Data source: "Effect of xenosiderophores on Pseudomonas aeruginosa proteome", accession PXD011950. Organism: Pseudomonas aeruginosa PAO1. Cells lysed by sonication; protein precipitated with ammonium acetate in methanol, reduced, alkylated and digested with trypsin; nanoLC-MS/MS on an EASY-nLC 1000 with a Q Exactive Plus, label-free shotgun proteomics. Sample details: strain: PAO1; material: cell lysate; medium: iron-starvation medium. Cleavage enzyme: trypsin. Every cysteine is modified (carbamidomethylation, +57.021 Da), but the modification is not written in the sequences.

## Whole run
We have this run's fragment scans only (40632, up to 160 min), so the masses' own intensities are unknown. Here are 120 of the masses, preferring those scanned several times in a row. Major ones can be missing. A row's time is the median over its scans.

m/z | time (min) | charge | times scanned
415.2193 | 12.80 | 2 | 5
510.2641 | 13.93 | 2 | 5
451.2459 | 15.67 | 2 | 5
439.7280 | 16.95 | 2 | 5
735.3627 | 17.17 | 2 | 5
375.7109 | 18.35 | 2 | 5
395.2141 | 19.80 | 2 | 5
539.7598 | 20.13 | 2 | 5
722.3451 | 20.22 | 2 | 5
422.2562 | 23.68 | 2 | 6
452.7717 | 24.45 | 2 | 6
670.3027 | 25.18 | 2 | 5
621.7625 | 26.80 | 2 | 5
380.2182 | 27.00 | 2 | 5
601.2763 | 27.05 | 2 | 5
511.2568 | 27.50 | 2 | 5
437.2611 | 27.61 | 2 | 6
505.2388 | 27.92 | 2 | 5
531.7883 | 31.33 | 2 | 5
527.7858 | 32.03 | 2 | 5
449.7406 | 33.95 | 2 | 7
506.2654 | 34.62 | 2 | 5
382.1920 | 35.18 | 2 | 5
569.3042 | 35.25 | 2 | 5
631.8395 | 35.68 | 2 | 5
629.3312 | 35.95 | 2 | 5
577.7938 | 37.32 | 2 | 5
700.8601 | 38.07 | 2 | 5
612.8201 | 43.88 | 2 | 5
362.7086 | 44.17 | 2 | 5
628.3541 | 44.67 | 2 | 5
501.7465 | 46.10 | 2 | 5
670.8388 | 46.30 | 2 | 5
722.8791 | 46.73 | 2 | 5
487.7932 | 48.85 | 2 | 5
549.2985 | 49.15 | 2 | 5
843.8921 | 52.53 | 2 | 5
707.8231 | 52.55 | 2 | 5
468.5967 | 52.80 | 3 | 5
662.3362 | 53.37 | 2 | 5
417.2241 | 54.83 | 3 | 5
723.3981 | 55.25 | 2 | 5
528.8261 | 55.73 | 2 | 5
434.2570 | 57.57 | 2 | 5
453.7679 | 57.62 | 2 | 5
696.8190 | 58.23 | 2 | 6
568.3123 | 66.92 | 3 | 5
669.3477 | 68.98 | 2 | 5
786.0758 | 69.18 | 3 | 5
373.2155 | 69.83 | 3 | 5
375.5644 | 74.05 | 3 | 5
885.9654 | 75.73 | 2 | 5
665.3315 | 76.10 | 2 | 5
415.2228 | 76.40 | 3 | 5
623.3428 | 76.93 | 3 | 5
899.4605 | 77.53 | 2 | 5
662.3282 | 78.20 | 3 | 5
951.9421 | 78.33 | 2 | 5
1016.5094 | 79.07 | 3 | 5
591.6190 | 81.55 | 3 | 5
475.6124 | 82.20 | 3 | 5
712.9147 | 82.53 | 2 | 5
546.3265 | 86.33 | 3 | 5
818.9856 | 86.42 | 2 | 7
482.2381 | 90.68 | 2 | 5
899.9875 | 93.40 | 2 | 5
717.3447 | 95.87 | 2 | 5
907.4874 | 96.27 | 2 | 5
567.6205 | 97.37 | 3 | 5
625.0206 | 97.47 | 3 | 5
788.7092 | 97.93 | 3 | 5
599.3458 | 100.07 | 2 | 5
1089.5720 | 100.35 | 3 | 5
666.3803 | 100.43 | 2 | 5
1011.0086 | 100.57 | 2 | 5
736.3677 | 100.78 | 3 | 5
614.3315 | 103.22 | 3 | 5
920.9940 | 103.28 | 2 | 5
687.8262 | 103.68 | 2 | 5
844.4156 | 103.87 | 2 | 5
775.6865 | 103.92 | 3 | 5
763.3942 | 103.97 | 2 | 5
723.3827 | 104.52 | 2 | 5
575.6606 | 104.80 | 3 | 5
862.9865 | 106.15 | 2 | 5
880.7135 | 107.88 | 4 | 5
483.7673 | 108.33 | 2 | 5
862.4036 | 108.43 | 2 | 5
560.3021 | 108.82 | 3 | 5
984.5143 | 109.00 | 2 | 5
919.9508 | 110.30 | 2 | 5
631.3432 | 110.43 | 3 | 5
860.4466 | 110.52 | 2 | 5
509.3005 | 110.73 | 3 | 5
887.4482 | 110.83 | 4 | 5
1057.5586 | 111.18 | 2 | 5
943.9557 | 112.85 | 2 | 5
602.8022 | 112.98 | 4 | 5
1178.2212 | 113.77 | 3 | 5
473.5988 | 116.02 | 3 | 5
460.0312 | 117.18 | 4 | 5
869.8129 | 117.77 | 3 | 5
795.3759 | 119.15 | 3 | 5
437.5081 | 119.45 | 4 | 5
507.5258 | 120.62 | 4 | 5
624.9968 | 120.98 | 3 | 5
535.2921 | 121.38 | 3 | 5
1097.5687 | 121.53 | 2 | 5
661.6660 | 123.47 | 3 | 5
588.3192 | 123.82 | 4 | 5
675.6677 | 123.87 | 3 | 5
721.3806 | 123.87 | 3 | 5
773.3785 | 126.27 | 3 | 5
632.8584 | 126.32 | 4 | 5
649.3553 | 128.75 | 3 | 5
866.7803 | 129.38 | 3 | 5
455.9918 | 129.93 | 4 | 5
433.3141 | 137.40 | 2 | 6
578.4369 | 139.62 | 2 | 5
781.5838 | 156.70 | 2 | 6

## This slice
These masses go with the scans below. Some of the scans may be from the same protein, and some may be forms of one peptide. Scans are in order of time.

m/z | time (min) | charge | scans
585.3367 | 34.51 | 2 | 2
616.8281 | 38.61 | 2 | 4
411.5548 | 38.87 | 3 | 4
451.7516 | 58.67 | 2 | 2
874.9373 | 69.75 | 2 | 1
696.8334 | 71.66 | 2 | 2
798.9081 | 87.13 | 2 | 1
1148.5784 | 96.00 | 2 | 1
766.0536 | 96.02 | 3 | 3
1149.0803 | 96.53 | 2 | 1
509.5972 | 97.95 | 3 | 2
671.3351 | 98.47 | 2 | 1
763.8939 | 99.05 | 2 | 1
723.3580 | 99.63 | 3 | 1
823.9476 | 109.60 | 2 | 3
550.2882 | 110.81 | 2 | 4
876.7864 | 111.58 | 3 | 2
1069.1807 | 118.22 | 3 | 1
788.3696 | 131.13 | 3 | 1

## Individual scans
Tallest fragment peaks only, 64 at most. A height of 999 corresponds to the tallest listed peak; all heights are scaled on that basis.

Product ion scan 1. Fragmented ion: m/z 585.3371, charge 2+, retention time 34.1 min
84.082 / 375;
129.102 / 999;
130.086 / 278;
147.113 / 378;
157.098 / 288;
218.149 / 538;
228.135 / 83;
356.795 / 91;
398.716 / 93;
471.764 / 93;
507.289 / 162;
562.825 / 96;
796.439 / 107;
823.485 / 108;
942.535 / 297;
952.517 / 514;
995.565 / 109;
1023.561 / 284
Fragment ions:
y1: 147.113
y2: 218.149
y9: 942.535
y9++: 471.764
y10++: 507.289
b2: 157.098
b3: 228.135
b9: 823.485
b10: 952.517
b11: 1023.561
y1-NH3: 130.086
y10-H2O: 995.565
a2: 129.102
imm(K-NH3): 84.082
Rank 1: GVAPARATVEAK (90%)
From: RidA family protein (PA5303, Q9HTQ1)

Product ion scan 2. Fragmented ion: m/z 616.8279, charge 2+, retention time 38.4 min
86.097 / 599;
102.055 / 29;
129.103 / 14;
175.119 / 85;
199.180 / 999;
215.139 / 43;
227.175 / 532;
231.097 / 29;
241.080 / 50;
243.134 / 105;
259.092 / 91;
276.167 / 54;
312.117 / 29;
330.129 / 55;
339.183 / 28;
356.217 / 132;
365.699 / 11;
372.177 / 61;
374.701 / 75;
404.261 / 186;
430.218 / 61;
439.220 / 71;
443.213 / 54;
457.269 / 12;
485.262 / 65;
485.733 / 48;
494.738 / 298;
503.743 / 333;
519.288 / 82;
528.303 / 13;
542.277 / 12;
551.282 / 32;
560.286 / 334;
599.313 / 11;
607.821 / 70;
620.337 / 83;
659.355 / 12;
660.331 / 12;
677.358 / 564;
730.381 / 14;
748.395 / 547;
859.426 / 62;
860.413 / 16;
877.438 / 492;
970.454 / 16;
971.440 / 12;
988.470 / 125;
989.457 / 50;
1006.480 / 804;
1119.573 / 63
Fragment ions:
y1: 175.119
y2: 276.167
y3: 404.261
y4: 519.288
y5: 620.337
y6: 677.358
y6++: 339.183
y7: 748.395
y7++: 374.701
y8: 877.438
y8++: 439.220
y9: 1006.480
y9++: 503.743
y10: 1119.573
y10++: 560.286
b2: 227.175
b3: 356.217
b4: 485.262
y6-NH3: 660.331
y7-H2O: 730.381
y7-H2O++: 365.699
y8-H2O: 859.426
y8-NH3: 860.413
y8-H2O++: 430.218
y9-H2O: 988.470
y9-NH3: 989.457
y9-H2O++: 494.738
y10-H2O++: 551.282
a2: 199.180
a4: 457.269
precursor-H2O++: 607.821
int(LE-CO): 215.139
int(EE-CO): 231.097
int(EE-H2O): 241.080
int(LE): 243.134
int(EE): 259.092
int(EEA-H2O): 312.117
int(EEA): 330.129
int(LEE): 372.177
int(LEEA): 443.213
imm(L/I): 86.097
imm(E): 102.055
Rank 1: LLEEAGTDKTR (99%)
From: RidA family protein (PA5303, Q9HTQ1)

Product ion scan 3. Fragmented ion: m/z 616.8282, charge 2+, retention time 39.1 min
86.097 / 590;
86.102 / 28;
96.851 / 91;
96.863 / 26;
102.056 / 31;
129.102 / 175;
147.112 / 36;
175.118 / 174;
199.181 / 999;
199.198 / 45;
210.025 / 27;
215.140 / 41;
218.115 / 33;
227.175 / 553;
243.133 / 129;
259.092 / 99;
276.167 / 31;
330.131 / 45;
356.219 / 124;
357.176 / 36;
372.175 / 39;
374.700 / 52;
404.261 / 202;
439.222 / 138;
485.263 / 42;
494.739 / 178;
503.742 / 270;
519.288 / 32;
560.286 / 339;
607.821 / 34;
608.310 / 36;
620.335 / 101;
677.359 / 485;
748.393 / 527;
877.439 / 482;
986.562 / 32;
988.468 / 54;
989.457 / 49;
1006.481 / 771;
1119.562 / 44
The same precursor as scan 2. Shared peaks include that scan's y7, y7++, y8, y8++, y9, y9++, y10 and y10++.
Fragment ions:
y1: 175.118
y2: 276.167
y3: 404.261
y4: 519.288
y5: 620.335
y6: 677.359
y7: 748.393
y7++: 374.700
y8: 877.439
y8++: 439.222
y9: 1006.481
y9++: 503.742
y10: 1119.562
y10++: 560.286
b2: 227.175
b3: 356.219
b4: 485.263
y9-H2O: 988.468
y9-NH3: 989.457
y9-H2O++: 494.739
a2: 199.181
precursor-H2O++: 607.821
precursor-NH3++: 608.310
int(LE-CO): 215.140
int(LE): 243.133
int(EE): 259.092
int(EEA): 330.131
int(LEE): 372.175
imm(L/I): 86.097
imm(E): 102.056
Rank 1: LLEEAGTDKTR (99%)
From: RidA family protein (PA5303, Q9HTQ1)

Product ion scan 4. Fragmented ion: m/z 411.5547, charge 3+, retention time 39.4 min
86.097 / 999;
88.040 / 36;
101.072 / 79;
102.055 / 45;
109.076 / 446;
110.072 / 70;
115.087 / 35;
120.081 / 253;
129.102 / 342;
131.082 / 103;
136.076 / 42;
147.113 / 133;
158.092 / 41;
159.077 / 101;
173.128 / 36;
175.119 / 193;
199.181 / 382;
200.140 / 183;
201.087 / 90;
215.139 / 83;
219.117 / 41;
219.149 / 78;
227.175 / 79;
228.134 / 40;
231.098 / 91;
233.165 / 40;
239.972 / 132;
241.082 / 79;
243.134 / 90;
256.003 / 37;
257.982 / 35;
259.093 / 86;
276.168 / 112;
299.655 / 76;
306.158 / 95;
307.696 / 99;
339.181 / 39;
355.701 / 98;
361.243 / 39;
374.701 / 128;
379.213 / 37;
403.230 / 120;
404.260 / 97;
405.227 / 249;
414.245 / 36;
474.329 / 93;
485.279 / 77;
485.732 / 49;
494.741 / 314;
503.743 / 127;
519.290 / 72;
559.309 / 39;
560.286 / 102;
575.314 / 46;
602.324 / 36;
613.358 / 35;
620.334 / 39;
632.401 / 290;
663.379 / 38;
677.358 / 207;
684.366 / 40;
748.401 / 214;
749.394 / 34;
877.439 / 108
Same neutral mass as scan 3, at another charge and at about the same time. Shared peaks include that scan's y4, y5, y6, y7, y7++, y8, y9++ and y10++.
Fragment ions:
y1: 175.119
y2: 276.168
y3: 404.260
y4: 519.290
y5: 620.334
y6: 677.358
y6++: 339.181
y7: 748.401
y7++: 374.701
y8: 877.439
y9++: 503.743
y10++: 560.286
b2: 227.175
y1-NH3: 158.092
y5-H2O: 602.324
y9-H2O++: 494.741
a2: 199.181
int(GT-CO): 131.082
int(GT): 159.077
int(EA): 201.087
int(LE-CO): 215.139
int(EE-CO): 231.098
int(EE-H2O): 241.082
int(LE): 243.134
int(EE): 259.093
imm(L/I): 86.097
imm(D): 88.040
imm(E): 102.055
Rank 1: LLEEAGTDKTR (99%)
From: RidA family protein (PA5303, Q9HTQ1)

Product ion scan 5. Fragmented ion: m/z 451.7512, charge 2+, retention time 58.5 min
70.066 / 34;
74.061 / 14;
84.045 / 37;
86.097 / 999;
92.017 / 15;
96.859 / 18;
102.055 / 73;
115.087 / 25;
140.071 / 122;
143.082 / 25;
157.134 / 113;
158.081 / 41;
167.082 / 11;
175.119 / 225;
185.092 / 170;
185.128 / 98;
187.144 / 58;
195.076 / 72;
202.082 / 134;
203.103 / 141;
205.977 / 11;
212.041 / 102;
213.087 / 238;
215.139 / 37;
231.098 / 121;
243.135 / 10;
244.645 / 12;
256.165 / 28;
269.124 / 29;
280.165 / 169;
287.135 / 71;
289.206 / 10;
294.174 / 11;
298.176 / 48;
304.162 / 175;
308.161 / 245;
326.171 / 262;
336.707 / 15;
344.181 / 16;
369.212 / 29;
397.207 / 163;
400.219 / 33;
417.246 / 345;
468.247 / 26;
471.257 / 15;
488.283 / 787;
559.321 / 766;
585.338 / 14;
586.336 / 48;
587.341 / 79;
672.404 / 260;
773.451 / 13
Fragment ions:
y1: 175.119
y2: 304.162
y3: 417.246
y4: 488.283
y4++: 244.645
y5: 559.321
y5++: 280.165
y6: 672.404
y6++: 336.707
y7: 773.451
b2: 231.098
b3: 344.181
y2-NH3: 287.135
y3-NH3: 400.219
y4-NH3: 471.257
b2-H2O: 213.087
b3-H2O: 326.171
b4-H2O: 397.207
b5-H2O: 468.247
a1: 102.055
a2: 203.103
int(AA-CO): 115.087
int(AA): 143.082
int(LA-CO): 157.134
int(LA): 185.128
int(TL-CO): 187.144
int(TL): 215.139
int(IE): 243.135
int(LAA): 256.165
imm(T): 74.061
imm(E-H2O): 84.045
imm(L/I): 86.097
Rank 1: ETLAAIER (95%)
From: RidA family protein (PA5303, Q9HTQ1)

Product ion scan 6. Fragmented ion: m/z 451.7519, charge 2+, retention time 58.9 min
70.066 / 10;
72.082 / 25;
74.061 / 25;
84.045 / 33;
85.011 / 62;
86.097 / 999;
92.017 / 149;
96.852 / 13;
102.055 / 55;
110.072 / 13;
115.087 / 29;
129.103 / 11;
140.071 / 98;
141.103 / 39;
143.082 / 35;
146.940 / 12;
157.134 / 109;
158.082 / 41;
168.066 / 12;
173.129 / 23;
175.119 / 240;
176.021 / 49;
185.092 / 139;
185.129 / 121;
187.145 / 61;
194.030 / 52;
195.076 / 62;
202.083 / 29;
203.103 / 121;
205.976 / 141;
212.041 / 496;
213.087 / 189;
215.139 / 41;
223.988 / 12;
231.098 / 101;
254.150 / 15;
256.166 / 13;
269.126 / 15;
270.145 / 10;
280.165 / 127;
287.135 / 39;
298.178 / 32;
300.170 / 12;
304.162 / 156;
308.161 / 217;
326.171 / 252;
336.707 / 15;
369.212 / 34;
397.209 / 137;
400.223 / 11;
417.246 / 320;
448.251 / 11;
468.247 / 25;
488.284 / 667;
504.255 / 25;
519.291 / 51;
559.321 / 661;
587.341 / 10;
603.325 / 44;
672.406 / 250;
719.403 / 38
The same precursor as scan 5 and at about the same time. Recurring here: that scan's y1, y2, y3, y4, y5, y5++, y6 and y6++.
Fragment ions:
y1: 175.119
y2: 304.162
y3: 417.246
y4: 488.284
y5: 559.321
y5++: 280.165
y6: 672.406
y6++: 336.707
b2: 231.098
y2-NH3: 287.135
y3-NH3: 400.223
b2-H2O: 213.087
b3-H2O: 326.171
b4-H2O: 397.209
b5-H2O: 468.247
a1: 102.055
a2: 203.103
int(AA-CO): 115.087
int(AA): 143.082
int(LA-CO): 157.134
int(LA): 185.129
int(TL-CO): 187.145
int(TL): 215.139
int(LAA): 256.166
imm(T): 74.061
imm(E-H2O): 84.045
imm(L/I): 86.097
Rank 1: ETLAAIER (95%)
From: RidA family protein (PA5303, Q9HTQ1)

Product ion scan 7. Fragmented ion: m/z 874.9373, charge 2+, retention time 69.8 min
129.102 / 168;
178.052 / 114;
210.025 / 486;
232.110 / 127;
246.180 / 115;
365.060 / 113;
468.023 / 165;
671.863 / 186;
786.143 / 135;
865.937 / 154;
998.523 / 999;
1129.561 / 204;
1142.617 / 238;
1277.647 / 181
Fragment ions:
y2: 246.180
y9: 998.523
y10: 1129.561
y1-H2O: 129.102
precursor-H2O++: 865.937
Rank 1: AVNSTFMPGEPSREVK (60%)
From: LysM domain-containing protein (PA0020, Q9I7A7), if the peptide is right

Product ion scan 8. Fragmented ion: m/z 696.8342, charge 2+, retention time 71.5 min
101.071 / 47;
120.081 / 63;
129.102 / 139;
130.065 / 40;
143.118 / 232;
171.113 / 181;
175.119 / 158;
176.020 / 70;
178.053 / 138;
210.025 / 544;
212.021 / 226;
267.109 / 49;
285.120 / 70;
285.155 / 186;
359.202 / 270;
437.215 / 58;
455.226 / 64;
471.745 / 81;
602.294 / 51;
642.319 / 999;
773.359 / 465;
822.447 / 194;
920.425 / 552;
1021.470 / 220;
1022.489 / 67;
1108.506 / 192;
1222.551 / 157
Fragment ions:
y1: 175.119
y3: 359.202
y6: 642.319
y7: 773.359
y8: 920.425
y9: 1021.470
y10: 1108.506
y11: 1222.551
b2: 171.113
b3: 285.155
b5-H2O: 455.226
b6-H2O: 602.294
a2: 143.118
imm(F): 120.081
Rank 1: AVNSTFMPGEPSR (99%)
From: LysM domain-containing protein (PA0020, Q9I7A7)

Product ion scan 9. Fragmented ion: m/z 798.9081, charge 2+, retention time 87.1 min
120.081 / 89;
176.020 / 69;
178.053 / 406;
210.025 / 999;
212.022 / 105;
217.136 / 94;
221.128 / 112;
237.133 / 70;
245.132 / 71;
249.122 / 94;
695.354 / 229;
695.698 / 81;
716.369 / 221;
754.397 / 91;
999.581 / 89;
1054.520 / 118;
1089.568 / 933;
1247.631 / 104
Fragment ions:
y7: 716.369
y10: 1089.568
y12: 1247.631
b2: 249.122
a2: 221.128
imm(F): 120.081
Rank 1: TFTSAPYIVAGNAER (90%)
From: LysM domain-containing protein (PA0020, Q9I7A7)

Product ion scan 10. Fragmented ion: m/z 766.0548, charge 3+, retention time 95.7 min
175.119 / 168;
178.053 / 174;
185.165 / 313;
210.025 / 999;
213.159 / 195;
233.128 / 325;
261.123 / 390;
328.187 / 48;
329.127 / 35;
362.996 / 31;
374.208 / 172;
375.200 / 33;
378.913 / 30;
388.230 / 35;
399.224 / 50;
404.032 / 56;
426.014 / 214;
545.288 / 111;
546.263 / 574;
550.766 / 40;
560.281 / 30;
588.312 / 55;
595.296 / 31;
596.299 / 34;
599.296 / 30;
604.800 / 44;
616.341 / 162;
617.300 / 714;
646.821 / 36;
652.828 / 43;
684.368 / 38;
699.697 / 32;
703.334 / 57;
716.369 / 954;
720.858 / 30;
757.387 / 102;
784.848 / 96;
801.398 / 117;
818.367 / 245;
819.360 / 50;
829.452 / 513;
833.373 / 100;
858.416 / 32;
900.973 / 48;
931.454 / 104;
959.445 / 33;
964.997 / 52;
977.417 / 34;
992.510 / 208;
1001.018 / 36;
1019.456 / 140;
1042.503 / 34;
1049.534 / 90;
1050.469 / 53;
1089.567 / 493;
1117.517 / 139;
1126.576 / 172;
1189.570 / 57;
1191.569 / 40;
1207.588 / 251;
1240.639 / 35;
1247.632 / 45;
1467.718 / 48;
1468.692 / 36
Compared with scan 9, the neutral mass is about 699.34 Da heavier. Shared peaks include that scan's y7, y10 and y12.
Fragment ions:
y1: 175.119
y3: 375.200
y5: 546.263
y6: 617.300
y7: 716.369
y8: 829.452
y9: 992.510
y10: 1089.567
y10++: 545.288
y12: 1247.632
y19++: 1042.503
b2: 213.159
b3: 328.187
b7: 801.398
b11: 1207.588
b12++: 652.828
b11-H2O: 1189.570
b11-H2O++: 595.296
a2: 185.165
int(PY-CO): 233.128
int(PY): 261.123
int(PYI): 374.208
Rank 1: IVDDEKTFTSAPYIVAGNAER (99%)
From: LysM domain-containing protein (PA0020, Q9I7A7)

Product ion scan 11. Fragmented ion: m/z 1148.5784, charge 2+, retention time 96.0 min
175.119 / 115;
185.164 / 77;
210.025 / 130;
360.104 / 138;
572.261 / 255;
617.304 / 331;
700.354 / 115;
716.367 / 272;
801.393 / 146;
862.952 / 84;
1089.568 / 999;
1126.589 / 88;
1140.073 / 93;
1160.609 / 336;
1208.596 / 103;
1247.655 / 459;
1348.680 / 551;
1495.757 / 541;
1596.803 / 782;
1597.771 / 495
Same neutral mass as scan 10, in a different charge state and at about the same time. Recurring here: scan 10's b7, y1, y6, y7, y10 and y12.
Fragment ions:
y1: 175.119
y6: 617.304
y7: 716.367
y10: 1089.568
y11: 1160.609
y12: 1247.655
y13: 1348.680
y14: 1495.757
y15: 1596.803
y16++: 862.952
b5: 572.261
b6: 700.354
b7: 801.393
a2: 185.164
precursor-NH3++: 1140.073
int(DDE): 360.104
Rank 1: IVDDEKTFTSAPYIVAGNAER (99%)
From: LysM domain-containing protein (PA0020, Q9I7A7)

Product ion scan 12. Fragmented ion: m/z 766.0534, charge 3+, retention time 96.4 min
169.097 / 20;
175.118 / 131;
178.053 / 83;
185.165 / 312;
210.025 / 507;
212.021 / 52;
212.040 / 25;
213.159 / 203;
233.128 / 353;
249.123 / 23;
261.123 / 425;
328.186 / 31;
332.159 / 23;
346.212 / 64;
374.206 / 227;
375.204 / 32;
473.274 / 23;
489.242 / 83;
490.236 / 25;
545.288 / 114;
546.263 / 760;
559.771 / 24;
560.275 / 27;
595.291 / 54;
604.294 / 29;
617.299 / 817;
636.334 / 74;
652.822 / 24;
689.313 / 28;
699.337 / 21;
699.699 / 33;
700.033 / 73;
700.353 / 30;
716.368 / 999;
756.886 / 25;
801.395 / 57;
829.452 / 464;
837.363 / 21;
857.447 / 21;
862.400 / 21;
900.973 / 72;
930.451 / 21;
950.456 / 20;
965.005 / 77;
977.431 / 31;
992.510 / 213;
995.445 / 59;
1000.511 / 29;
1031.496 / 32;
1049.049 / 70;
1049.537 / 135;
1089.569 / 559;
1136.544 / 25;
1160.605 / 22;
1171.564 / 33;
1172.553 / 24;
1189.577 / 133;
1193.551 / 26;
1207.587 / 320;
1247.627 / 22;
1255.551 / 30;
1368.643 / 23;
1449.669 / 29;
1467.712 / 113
The same neutral mass as scan 11, at another charge and at about the same time. The peaks in common include scan 11's b6, b7, y1, y6, y7, y10, y11 and y12.
Fragment ions:
y1: 175.118
y4: 489.242
y5: 546.263
y6: 617.299
y7: 716.368
y8: 829.452
y9: 992.510
y10: 1089.569
y10++: 545.288
y11: 1160.605
y12: 1247.627
b2: 213.159
b3: 328.186
b6: 700.353
b7: 801.395
b10: 1136.544
b11: 1207.587
b11++: 604.294
b12++: 652.822
b13: 1467.712
y7-NH3: 699.337
b8-H2O: 930.451
b9-H2O: 1031.496
b10-H2O++: 559.771
b11-H2O: 1189.577
b11-H2O++: 595.291
a2: 185.165
int(AP): 169.097
int(PY-CO): 233.128
int(TF): 249.123
int(PY): 261.123
int(APY): 332.159
int(PYI): 374.206
int(PYIV): 473.274
b10-H2O++ isotope: 560.275
Rank 1: IVDDEKTFTSAPYIVAGNAER (99%)
From: LysM domain-containing protein (PA0020, Q9I7A7)

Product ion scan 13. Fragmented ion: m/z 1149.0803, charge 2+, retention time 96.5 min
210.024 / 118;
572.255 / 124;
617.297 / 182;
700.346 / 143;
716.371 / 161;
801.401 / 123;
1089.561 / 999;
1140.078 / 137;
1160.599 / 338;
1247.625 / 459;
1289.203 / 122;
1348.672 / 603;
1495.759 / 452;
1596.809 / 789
Fragment ions:
y6: 617.297
y7: 716.371
y10: 1089.561
y11: 1160.599
y12: 1247.625
y13: 1348.672
y14: 1495.759
y15: 1596.809
b5: 572.255
b6: 700.346
b7: 801.401
precursor-NH3++: 1140.078
Rank 1: IVDDEKTFTSAPYIVAGNAER via the M+1 peak (90%)
From: LysM domain-containing protein (PA0020, Q9I7A7)

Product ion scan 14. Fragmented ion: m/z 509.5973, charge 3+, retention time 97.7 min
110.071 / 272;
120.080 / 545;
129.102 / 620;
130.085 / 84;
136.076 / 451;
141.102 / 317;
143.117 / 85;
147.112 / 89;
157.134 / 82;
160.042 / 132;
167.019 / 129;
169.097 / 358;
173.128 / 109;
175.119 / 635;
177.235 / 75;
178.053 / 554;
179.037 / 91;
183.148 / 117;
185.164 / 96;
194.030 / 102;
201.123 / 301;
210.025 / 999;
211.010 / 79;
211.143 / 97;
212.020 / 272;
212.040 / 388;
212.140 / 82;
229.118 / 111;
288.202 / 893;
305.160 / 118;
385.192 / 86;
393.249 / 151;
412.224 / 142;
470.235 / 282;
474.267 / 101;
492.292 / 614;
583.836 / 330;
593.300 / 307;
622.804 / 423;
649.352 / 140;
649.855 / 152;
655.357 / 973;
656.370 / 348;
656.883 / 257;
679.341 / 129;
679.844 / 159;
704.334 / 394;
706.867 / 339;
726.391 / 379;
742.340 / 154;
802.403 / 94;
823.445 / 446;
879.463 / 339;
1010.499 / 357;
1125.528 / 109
Fragment ions:
y1: 175.119
y4: 492.292
y5: 655.357
y6: 726.391
y7: 823.445
y7++: 412.224
b7: 704.334
y2-NH3: 305.160
b2-NH3: 169.097
imm(F): 120.080
imm(Y): 136.076
Rank 1: GKFADGQPAYGIFR (90%)
From: LysM domain-containing protein (PA0020, Q9I7A7)

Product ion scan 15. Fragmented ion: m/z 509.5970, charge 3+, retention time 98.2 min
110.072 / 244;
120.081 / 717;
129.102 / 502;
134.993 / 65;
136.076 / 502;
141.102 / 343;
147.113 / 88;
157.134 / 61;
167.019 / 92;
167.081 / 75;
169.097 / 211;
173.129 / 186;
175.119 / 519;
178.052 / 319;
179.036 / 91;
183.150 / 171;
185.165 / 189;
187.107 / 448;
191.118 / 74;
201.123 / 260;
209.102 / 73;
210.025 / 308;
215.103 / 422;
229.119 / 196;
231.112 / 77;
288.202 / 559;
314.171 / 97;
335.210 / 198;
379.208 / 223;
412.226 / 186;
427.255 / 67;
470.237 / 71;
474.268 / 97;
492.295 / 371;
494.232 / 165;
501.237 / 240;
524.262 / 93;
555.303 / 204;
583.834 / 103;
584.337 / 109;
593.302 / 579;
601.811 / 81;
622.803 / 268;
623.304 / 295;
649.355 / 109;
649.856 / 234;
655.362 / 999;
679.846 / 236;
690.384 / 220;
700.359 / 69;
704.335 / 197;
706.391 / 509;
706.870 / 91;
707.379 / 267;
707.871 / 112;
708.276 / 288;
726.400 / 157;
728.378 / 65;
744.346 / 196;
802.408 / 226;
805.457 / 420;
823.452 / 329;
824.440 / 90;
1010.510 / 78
Same precursor as scan 14 and at about the same time. The peaks in common include that scan's b7, y1, y4, y5, y6, y7 and y7++.
Fragment ions:
y1: 175.119
y4: 492.295
y5: 655.362
y6: 726.400
y7: 823.452
y7++: 412.226
b7: 704.335
b2-NH3: 169.097
b5-H2O: 501.237
imm(F): 120.081
imm(Y): 136.076
Rank 1: GKFADGQPAYGIFR (90%)
From: LysM domain-containing protein (PA0020, Q9I7A7)
Likely co-fragmented peptide: DVVIVDFGR (2+), giving b2 215.103, b3 314.171, y3 379.208, b4 427.255, y6 706.391, y7 805.457

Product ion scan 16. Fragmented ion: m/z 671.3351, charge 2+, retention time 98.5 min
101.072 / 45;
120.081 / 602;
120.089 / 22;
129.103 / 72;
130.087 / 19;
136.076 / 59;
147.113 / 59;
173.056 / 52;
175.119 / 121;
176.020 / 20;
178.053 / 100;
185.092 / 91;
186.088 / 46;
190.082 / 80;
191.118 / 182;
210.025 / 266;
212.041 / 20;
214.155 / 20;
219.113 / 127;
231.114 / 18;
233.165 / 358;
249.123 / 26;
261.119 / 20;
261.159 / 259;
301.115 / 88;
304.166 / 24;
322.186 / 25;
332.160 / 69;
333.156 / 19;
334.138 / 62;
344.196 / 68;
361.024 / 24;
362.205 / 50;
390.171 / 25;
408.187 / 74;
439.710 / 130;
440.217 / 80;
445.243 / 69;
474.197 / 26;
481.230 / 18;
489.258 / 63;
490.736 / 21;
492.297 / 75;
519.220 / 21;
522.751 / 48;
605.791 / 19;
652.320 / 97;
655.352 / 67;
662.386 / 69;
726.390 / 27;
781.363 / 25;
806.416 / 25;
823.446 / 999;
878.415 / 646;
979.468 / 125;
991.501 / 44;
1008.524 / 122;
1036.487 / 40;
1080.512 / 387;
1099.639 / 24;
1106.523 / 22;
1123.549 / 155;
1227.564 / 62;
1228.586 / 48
Against scan 15, this peptide measures about 185.11 Da lighter. The peaks in common include scan 15's y1, y4, y5, y6 and y7. Shifted by that mass: scan 15's b7 to 519.220 (b5 here).
Fragment ions:
y1: 175.119
y2: 322.186
y4: 492.297
y5: 655.352
y6: 726.390
y7: 823.446
y9: 1008.524
y10: 1123.549
b2: 219.113
b3: 334.138
b5: 519.220
y7-NH3: 806.416
y9-NH3: 991.501
y10-NH3: 1106.523
a2: 191.118
int(DG): 173.056
int(GQ): 186.088
int(IF-CO): 233.165
int(IF): 261.159
int(DGQ): 301.115
int(PAY): 332.160
imm(Q): 101.072
imm(F): 120.081
imm(Y): 136.076
Rank 1: FADGQPAYGIFR (99%)
From: LysM domain-containing protein (PA0020, Q9I7A7)

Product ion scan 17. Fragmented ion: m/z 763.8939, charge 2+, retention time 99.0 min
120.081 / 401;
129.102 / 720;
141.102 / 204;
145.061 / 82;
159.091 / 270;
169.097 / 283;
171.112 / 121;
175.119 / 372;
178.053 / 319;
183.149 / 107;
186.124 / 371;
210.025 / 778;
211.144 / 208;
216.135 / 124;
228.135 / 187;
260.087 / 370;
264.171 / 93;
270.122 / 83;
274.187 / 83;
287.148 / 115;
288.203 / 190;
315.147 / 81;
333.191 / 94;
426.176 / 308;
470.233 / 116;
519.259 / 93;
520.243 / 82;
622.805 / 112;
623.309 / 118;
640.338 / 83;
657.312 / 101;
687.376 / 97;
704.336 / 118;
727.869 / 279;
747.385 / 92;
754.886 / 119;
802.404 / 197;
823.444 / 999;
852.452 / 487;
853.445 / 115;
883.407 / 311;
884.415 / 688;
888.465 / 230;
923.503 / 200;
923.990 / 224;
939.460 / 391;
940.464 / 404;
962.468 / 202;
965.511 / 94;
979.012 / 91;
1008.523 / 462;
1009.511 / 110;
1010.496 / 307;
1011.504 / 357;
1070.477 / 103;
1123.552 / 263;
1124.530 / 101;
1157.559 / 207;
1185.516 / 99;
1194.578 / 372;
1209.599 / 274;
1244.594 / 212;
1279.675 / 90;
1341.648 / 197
Same neutral mass as scan 14, in a different charge state. Recurring here: that scan's b7, y1 and y7.
Fragment ions:
y1: 175.119
y7: 823.444
y9: 1008.523
y10: 1123.552
y11: 1194.578
y12: 1341.648
b2: 186.124
b3: 333.191
b5: 519.259
b7: 704.336
b2-NH3: 169.097
precursor-H2O++: 754.886
imm(F): 120.081
Rank 1: GKFADGQPAYGIFR (90%)
From: LysM domain-containing protein (PA0020, Q9I7A7)

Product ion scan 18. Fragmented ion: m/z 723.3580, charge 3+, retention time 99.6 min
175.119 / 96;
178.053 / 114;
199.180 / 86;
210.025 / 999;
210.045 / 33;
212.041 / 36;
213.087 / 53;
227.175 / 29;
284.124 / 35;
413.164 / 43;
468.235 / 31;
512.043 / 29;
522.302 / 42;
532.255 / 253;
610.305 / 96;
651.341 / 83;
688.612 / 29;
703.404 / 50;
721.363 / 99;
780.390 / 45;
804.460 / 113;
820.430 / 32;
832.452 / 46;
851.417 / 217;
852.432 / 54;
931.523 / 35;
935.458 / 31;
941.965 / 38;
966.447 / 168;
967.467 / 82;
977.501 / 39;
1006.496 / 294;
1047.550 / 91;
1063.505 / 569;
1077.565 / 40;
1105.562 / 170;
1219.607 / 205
Fragment ions:
y1: 175.119
y4: 522.302
y5: 651.341
y6: 780.390
y7: 851.417
y8: 966.447
y9: 1063.505
y9++: 532.255
b7: 721.363
b8: 820.430
b9: 935.458
b9++: 468.235
b10: 1006.496
b11: 1105.562
a11: 1077.565
int(PD): 213.087
int(PDA): 284.124
int(PDAE): 413.164
Rank 1: LGEQGHVVDAVPDAEEALYR (99%)
From: Two-component response regulator PhoP (phoP, Q9I4F9)

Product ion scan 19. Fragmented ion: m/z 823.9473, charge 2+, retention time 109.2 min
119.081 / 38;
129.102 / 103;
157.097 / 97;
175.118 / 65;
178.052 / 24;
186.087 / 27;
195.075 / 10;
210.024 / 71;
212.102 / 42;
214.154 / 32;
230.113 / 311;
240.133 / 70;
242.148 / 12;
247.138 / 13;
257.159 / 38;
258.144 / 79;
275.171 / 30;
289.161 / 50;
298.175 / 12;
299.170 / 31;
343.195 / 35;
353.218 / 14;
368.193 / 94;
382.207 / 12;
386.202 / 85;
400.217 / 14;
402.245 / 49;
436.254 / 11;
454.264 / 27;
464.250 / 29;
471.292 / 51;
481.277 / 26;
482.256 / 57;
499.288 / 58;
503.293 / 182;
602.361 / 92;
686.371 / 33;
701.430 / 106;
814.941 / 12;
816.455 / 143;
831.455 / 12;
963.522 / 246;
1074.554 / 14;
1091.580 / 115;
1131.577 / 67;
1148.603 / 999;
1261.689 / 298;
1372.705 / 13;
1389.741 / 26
Fragment ions:
y1: 175.118
y2: 289.161
y3: 402.245
y4: 503.293
y5: 602.361
y6: 701.430
y7: 816.455
y8: 963.522
y9: 1091.580
y10: 1148.603
y11: 1261.689
y12: 1389.741
b2: 157.097
b3: 258.144
b4: 386.202
b5: 499.288
y7-NH3++: 400.217
y9-NH3: 1074.554
y10-NH3: 1131.577
y12-H2O++: 686.371
b3-H2O: 240.133
b4-H2O: 368.193
b5-H2O: 481.277
b5-NH3: 482.256
a2: 129.102
a5: 471.292
precursor-H2O++: 814.941
int(GQ): 186.087
int(TQ-H2O): 212.102
int(QI-CO): 214.154
int(TQ): 230.113
int(QI): 242.148
int(QIG): 299.170
int(TQI): 343.195
Rank 1: GVTQIGQFDVVTLNR (99%)
From: LysM domain-containing protein (PA0020, Q9I7A7)

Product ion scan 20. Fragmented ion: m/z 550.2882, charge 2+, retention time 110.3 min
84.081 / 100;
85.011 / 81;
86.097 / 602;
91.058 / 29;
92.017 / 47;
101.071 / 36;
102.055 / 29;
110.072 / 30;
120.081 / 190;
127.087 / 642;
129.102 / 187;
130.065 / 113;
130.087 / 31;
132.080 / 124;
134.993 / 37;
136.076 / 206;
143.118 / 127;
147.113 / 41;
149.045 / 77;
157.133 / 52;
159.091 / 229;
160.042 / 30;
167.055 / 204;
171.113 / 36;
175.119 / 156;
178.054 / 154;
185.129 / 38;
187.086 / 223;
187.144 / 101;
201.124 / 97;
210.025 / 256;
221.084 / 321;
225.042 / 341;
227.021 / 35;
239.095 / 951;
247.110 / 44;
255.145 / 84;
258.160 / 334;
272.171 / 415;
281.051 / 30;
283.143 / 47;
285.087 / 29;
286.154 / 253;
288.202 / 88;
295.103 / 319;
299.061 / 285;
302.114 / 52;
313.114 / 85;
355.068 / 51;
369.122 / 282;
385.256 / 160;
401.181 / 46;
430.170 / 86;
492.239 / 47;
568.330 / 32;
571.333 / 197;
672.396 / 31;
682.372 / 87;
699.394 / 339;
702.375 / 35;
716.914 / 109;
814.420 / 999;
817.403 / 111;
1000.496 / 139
Fragment ions:
y1: 175.119
y2: 272.171
y3: 385.256
y4: 571.333
y5: 699.394
y6: 814.420
y7: 1000.496
b2: 286.154
b3: 401.181
y2-NH3: 255.145
y5-NH3: 682.372
y7-NH3++: 492.239
a2: 258.160
int(WDQ): 430.170
imm(L/I): 86.097
imm(Q): 101.071
imm(W): 159.091
Rank 1: VWDQWLPR (99%)
From: RidA family protein (PA5303, Q9HTQ1)

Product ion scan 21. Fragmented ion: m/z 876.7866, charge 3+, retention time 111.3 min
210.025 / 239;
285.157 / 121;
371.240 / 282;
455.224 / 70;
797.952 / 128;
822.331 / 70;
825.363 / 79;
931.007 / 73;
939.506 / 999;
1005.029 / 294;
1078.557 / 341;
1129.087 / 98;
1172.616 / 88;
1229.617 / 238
Fragment ions:
y3: 371.240
y14++: 797.952
y17++: 939.506
y18++: 1005.029
y19++: 1078.557
y20++: 1129.087
y21++: 1172.616
y22++: 1229.617
b3: 285.157
y17-NH3++: 931.007
b5-H2O: 455.224
Rank 1: AVNSTFMPGEPSREVKGEIIDVPR (90%)
From: LysM domain-containing protein (PA0020, Q9I7A7)

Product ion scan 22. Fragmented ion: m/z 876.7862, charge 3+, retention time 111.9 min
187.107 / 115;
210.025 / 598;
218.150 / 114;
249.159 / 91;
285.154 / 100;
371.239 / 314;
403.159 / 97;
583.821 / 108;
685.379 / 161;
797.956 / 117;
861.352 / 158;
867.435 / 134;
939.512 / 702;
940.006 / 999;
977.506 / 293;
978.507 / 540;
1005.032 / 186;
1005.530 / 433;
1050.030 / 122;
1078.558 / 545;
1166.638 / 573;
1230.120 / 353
The same precursor as scan 21. The peaks in common include scan 21's b3, y3, y14++, y17++, y18++ and y19++.
Fragment ions:
y3: 371.239
y14++: 797.956
y17++: 939.512
y18++: 1005.032
y19++: 1078.558
b3: 285.154
y17++ isotope: 940.006
y18++ isotope: 1005.530
Rank 1: AVNSTFMPGEPSREVKGEIIDVPR (90%)
From: LysM domain-containing protein (PA0020, Q9I7A7)

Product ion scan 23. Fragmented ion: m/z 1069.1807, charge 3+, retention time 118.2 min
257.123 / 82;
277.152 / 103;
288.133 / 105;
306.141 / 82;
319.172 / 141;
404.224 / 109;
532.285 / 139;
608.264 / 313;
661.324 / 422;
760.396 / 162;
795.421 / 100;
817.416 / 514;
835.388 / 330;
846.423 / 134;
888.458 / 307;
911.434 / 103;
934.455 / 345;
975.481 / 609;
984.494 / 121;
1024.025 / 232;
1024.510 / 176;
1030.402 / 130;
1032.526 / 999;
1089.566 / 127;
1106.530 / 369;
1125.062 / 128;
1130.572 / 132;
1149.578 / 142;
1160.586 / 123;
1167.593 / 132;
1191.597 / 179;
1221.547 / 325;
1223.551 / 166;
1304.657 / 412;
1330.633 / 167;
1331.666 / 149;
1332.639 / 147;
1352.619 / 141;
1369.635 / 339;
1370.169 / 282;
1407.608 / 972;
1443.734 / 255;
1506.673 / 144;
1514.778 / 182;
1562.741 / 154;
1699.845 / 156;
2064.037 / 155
Fragment ions:
y3: 404.224
y4: 532.285
y5: 661.324
y6: 760.396
y7: 817.416
y8: 888.458
y9: 975.481
y10: 1106.530
y11: 1221.547
y13: 1407.608
y14: 1506.673
b7: 795.421
b11: 1167.593
b12: 1330.633
b13: 1443.734
b14: 1514.778
b16: 1699.845
b24++: 1223.551
b11-H2O: 1149.578
b19-NH3++: 984.494
int(QQ): 257.123
int(YL): 277.152
Rank 1: MSQIVVHN[+0.9840]GTVYLAGQVGEDMSAGVEQQTR (90%)
From: RidA family protein (PA5303, Q9HTQ1)

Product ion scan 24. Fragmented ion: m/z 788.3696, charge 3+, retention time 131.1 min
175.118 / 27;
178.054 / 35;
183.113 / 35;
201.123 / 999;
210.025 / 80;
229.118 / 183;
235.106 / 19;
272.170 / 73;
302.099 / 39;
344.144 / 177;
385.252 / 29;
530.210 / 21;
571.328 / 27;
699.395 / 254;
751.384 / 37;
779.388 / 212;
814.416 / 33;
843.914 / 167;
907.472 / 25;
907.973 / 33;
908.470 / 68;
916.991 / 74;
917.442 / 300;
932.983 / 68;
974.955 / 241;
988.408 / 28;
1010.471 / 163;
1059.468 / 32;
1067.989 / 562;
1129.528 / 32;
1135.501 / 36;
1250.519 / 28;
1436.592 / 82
Against scan 20, this peptide measures about 1263.53 Da heavier. Shared peaks include that scan's y1, y2, y3, y4, y5 and y6.
Fragment ions:
y1: 175.118
y2: 272.170
y3: 385.252
y4: 571.328
y5: 699.395
y6: 814.416
y12++: 779.388
y13++: 843.914
y14++: 917.442
y15++: 974.955
y16++: 1010.471
y17++: 1067.989
b2: 229.118
b3: 344.144
b5: 530.210
y17-NH3++: 1059.468
a2: 201.123
int(DAD): 302.099
Rank 1: DIDADFEGMNRVWDQWLPR (99%)
From: RidA family protein (PA5303, Q9HTQ1)

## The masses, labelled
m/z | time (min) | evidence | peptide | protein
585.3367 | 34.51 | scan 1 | GVAPARATVEAK | RidA family protein (Q9HTQ1)
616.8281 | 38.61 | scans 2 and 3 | LLEEAGTDKTR | RidA family protein (Q9HTQ1)
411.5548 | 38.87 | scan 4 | LLEEAGTDKTR | RidA family protein (Q9HTQ1)
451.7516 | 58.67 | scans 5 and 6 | ETLAAIER | RidA family protein (Q9HTQ1)
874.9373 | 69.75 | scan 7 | AVNSTFMPGEPSREVK (uncertain) | LysM domain-containing protein (Q9I7A7), if the peptide is right
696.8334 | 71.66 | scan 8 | AVNSTFMPGEPSR | LysM domain-containing protein (Q9I7A7)
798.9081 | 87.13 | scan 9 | TFTSAPYIVAGNAER | LysM domain-containing protein (Q9I7A7)
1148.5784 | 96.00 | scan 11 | IVDDEKTFTSAPYIVAGNAER | LysM domain-containing protein (Q9I7A7)
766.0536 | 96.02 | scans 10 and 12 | IVDDEKTFTSAPYIVAGNAER | LysM domain-containing protein (Q9I7A7)
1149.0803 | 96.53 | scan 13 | IVDDEKTFTSAPYIVAGNAER via the M+1 peak | LysM domain-containing protein (Q9I7A7)
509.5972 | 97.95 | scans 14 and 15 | GKFADGQPAYGIFR | LysM domain-containing protein (Q9I7A7)
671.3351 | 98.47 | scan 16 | FADGQPAYGIFR | LysM domain-containing protein (Q9I7A7)
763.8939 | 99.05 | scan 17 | GKFADGQPAYGIFR | LysM domain-containing protein (Q9I7A7)
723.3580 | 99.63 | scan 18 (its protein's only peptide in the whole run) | LGEQGHVVDAVPDAEEALYR | phoP (rests on one peptide)
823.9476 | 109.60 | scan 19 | GVTQIGQFDVVTLNR | LysM domain-containing protein (Q9I7A7)
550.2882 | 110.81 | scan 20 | VWDQWLPR | RidA family protein (Q9HTQ1)
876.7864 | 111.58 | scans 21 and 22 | AVNSTFMPGEPSREVKGEIIDVPR | LysM domain-containing protein (Q9I7A7)
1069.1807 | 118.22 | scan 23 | MSQIVVHN[+0.9840]GTVYLAGQVGEDMSAGVEQQTR | RidA family protein (Q9HTQ1)
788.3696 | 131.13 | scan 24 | DIDADFEGMNRVWDQWLPR | RidA family protein (Q9HTQ1)

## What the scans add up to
- Scans 1, 2, 3, 4, 5, 6, 20, 23 and 24: 6 peptides of RidA family protein (PA5303, Q9HTQ1). These scans cover residues 12-60 and 70-100 of its 117 residues.
- Scans 8, 9, 10, 11, 12, 13, 14, 15, 16, 17, 19, 21 and 22: 7 peptides of LysM domain-containing protein (PA0020, Q9I7A7). These scans cover residues 129-149, 162-175 and 233-271 of its 341 residues. Scan 7 may belong here too.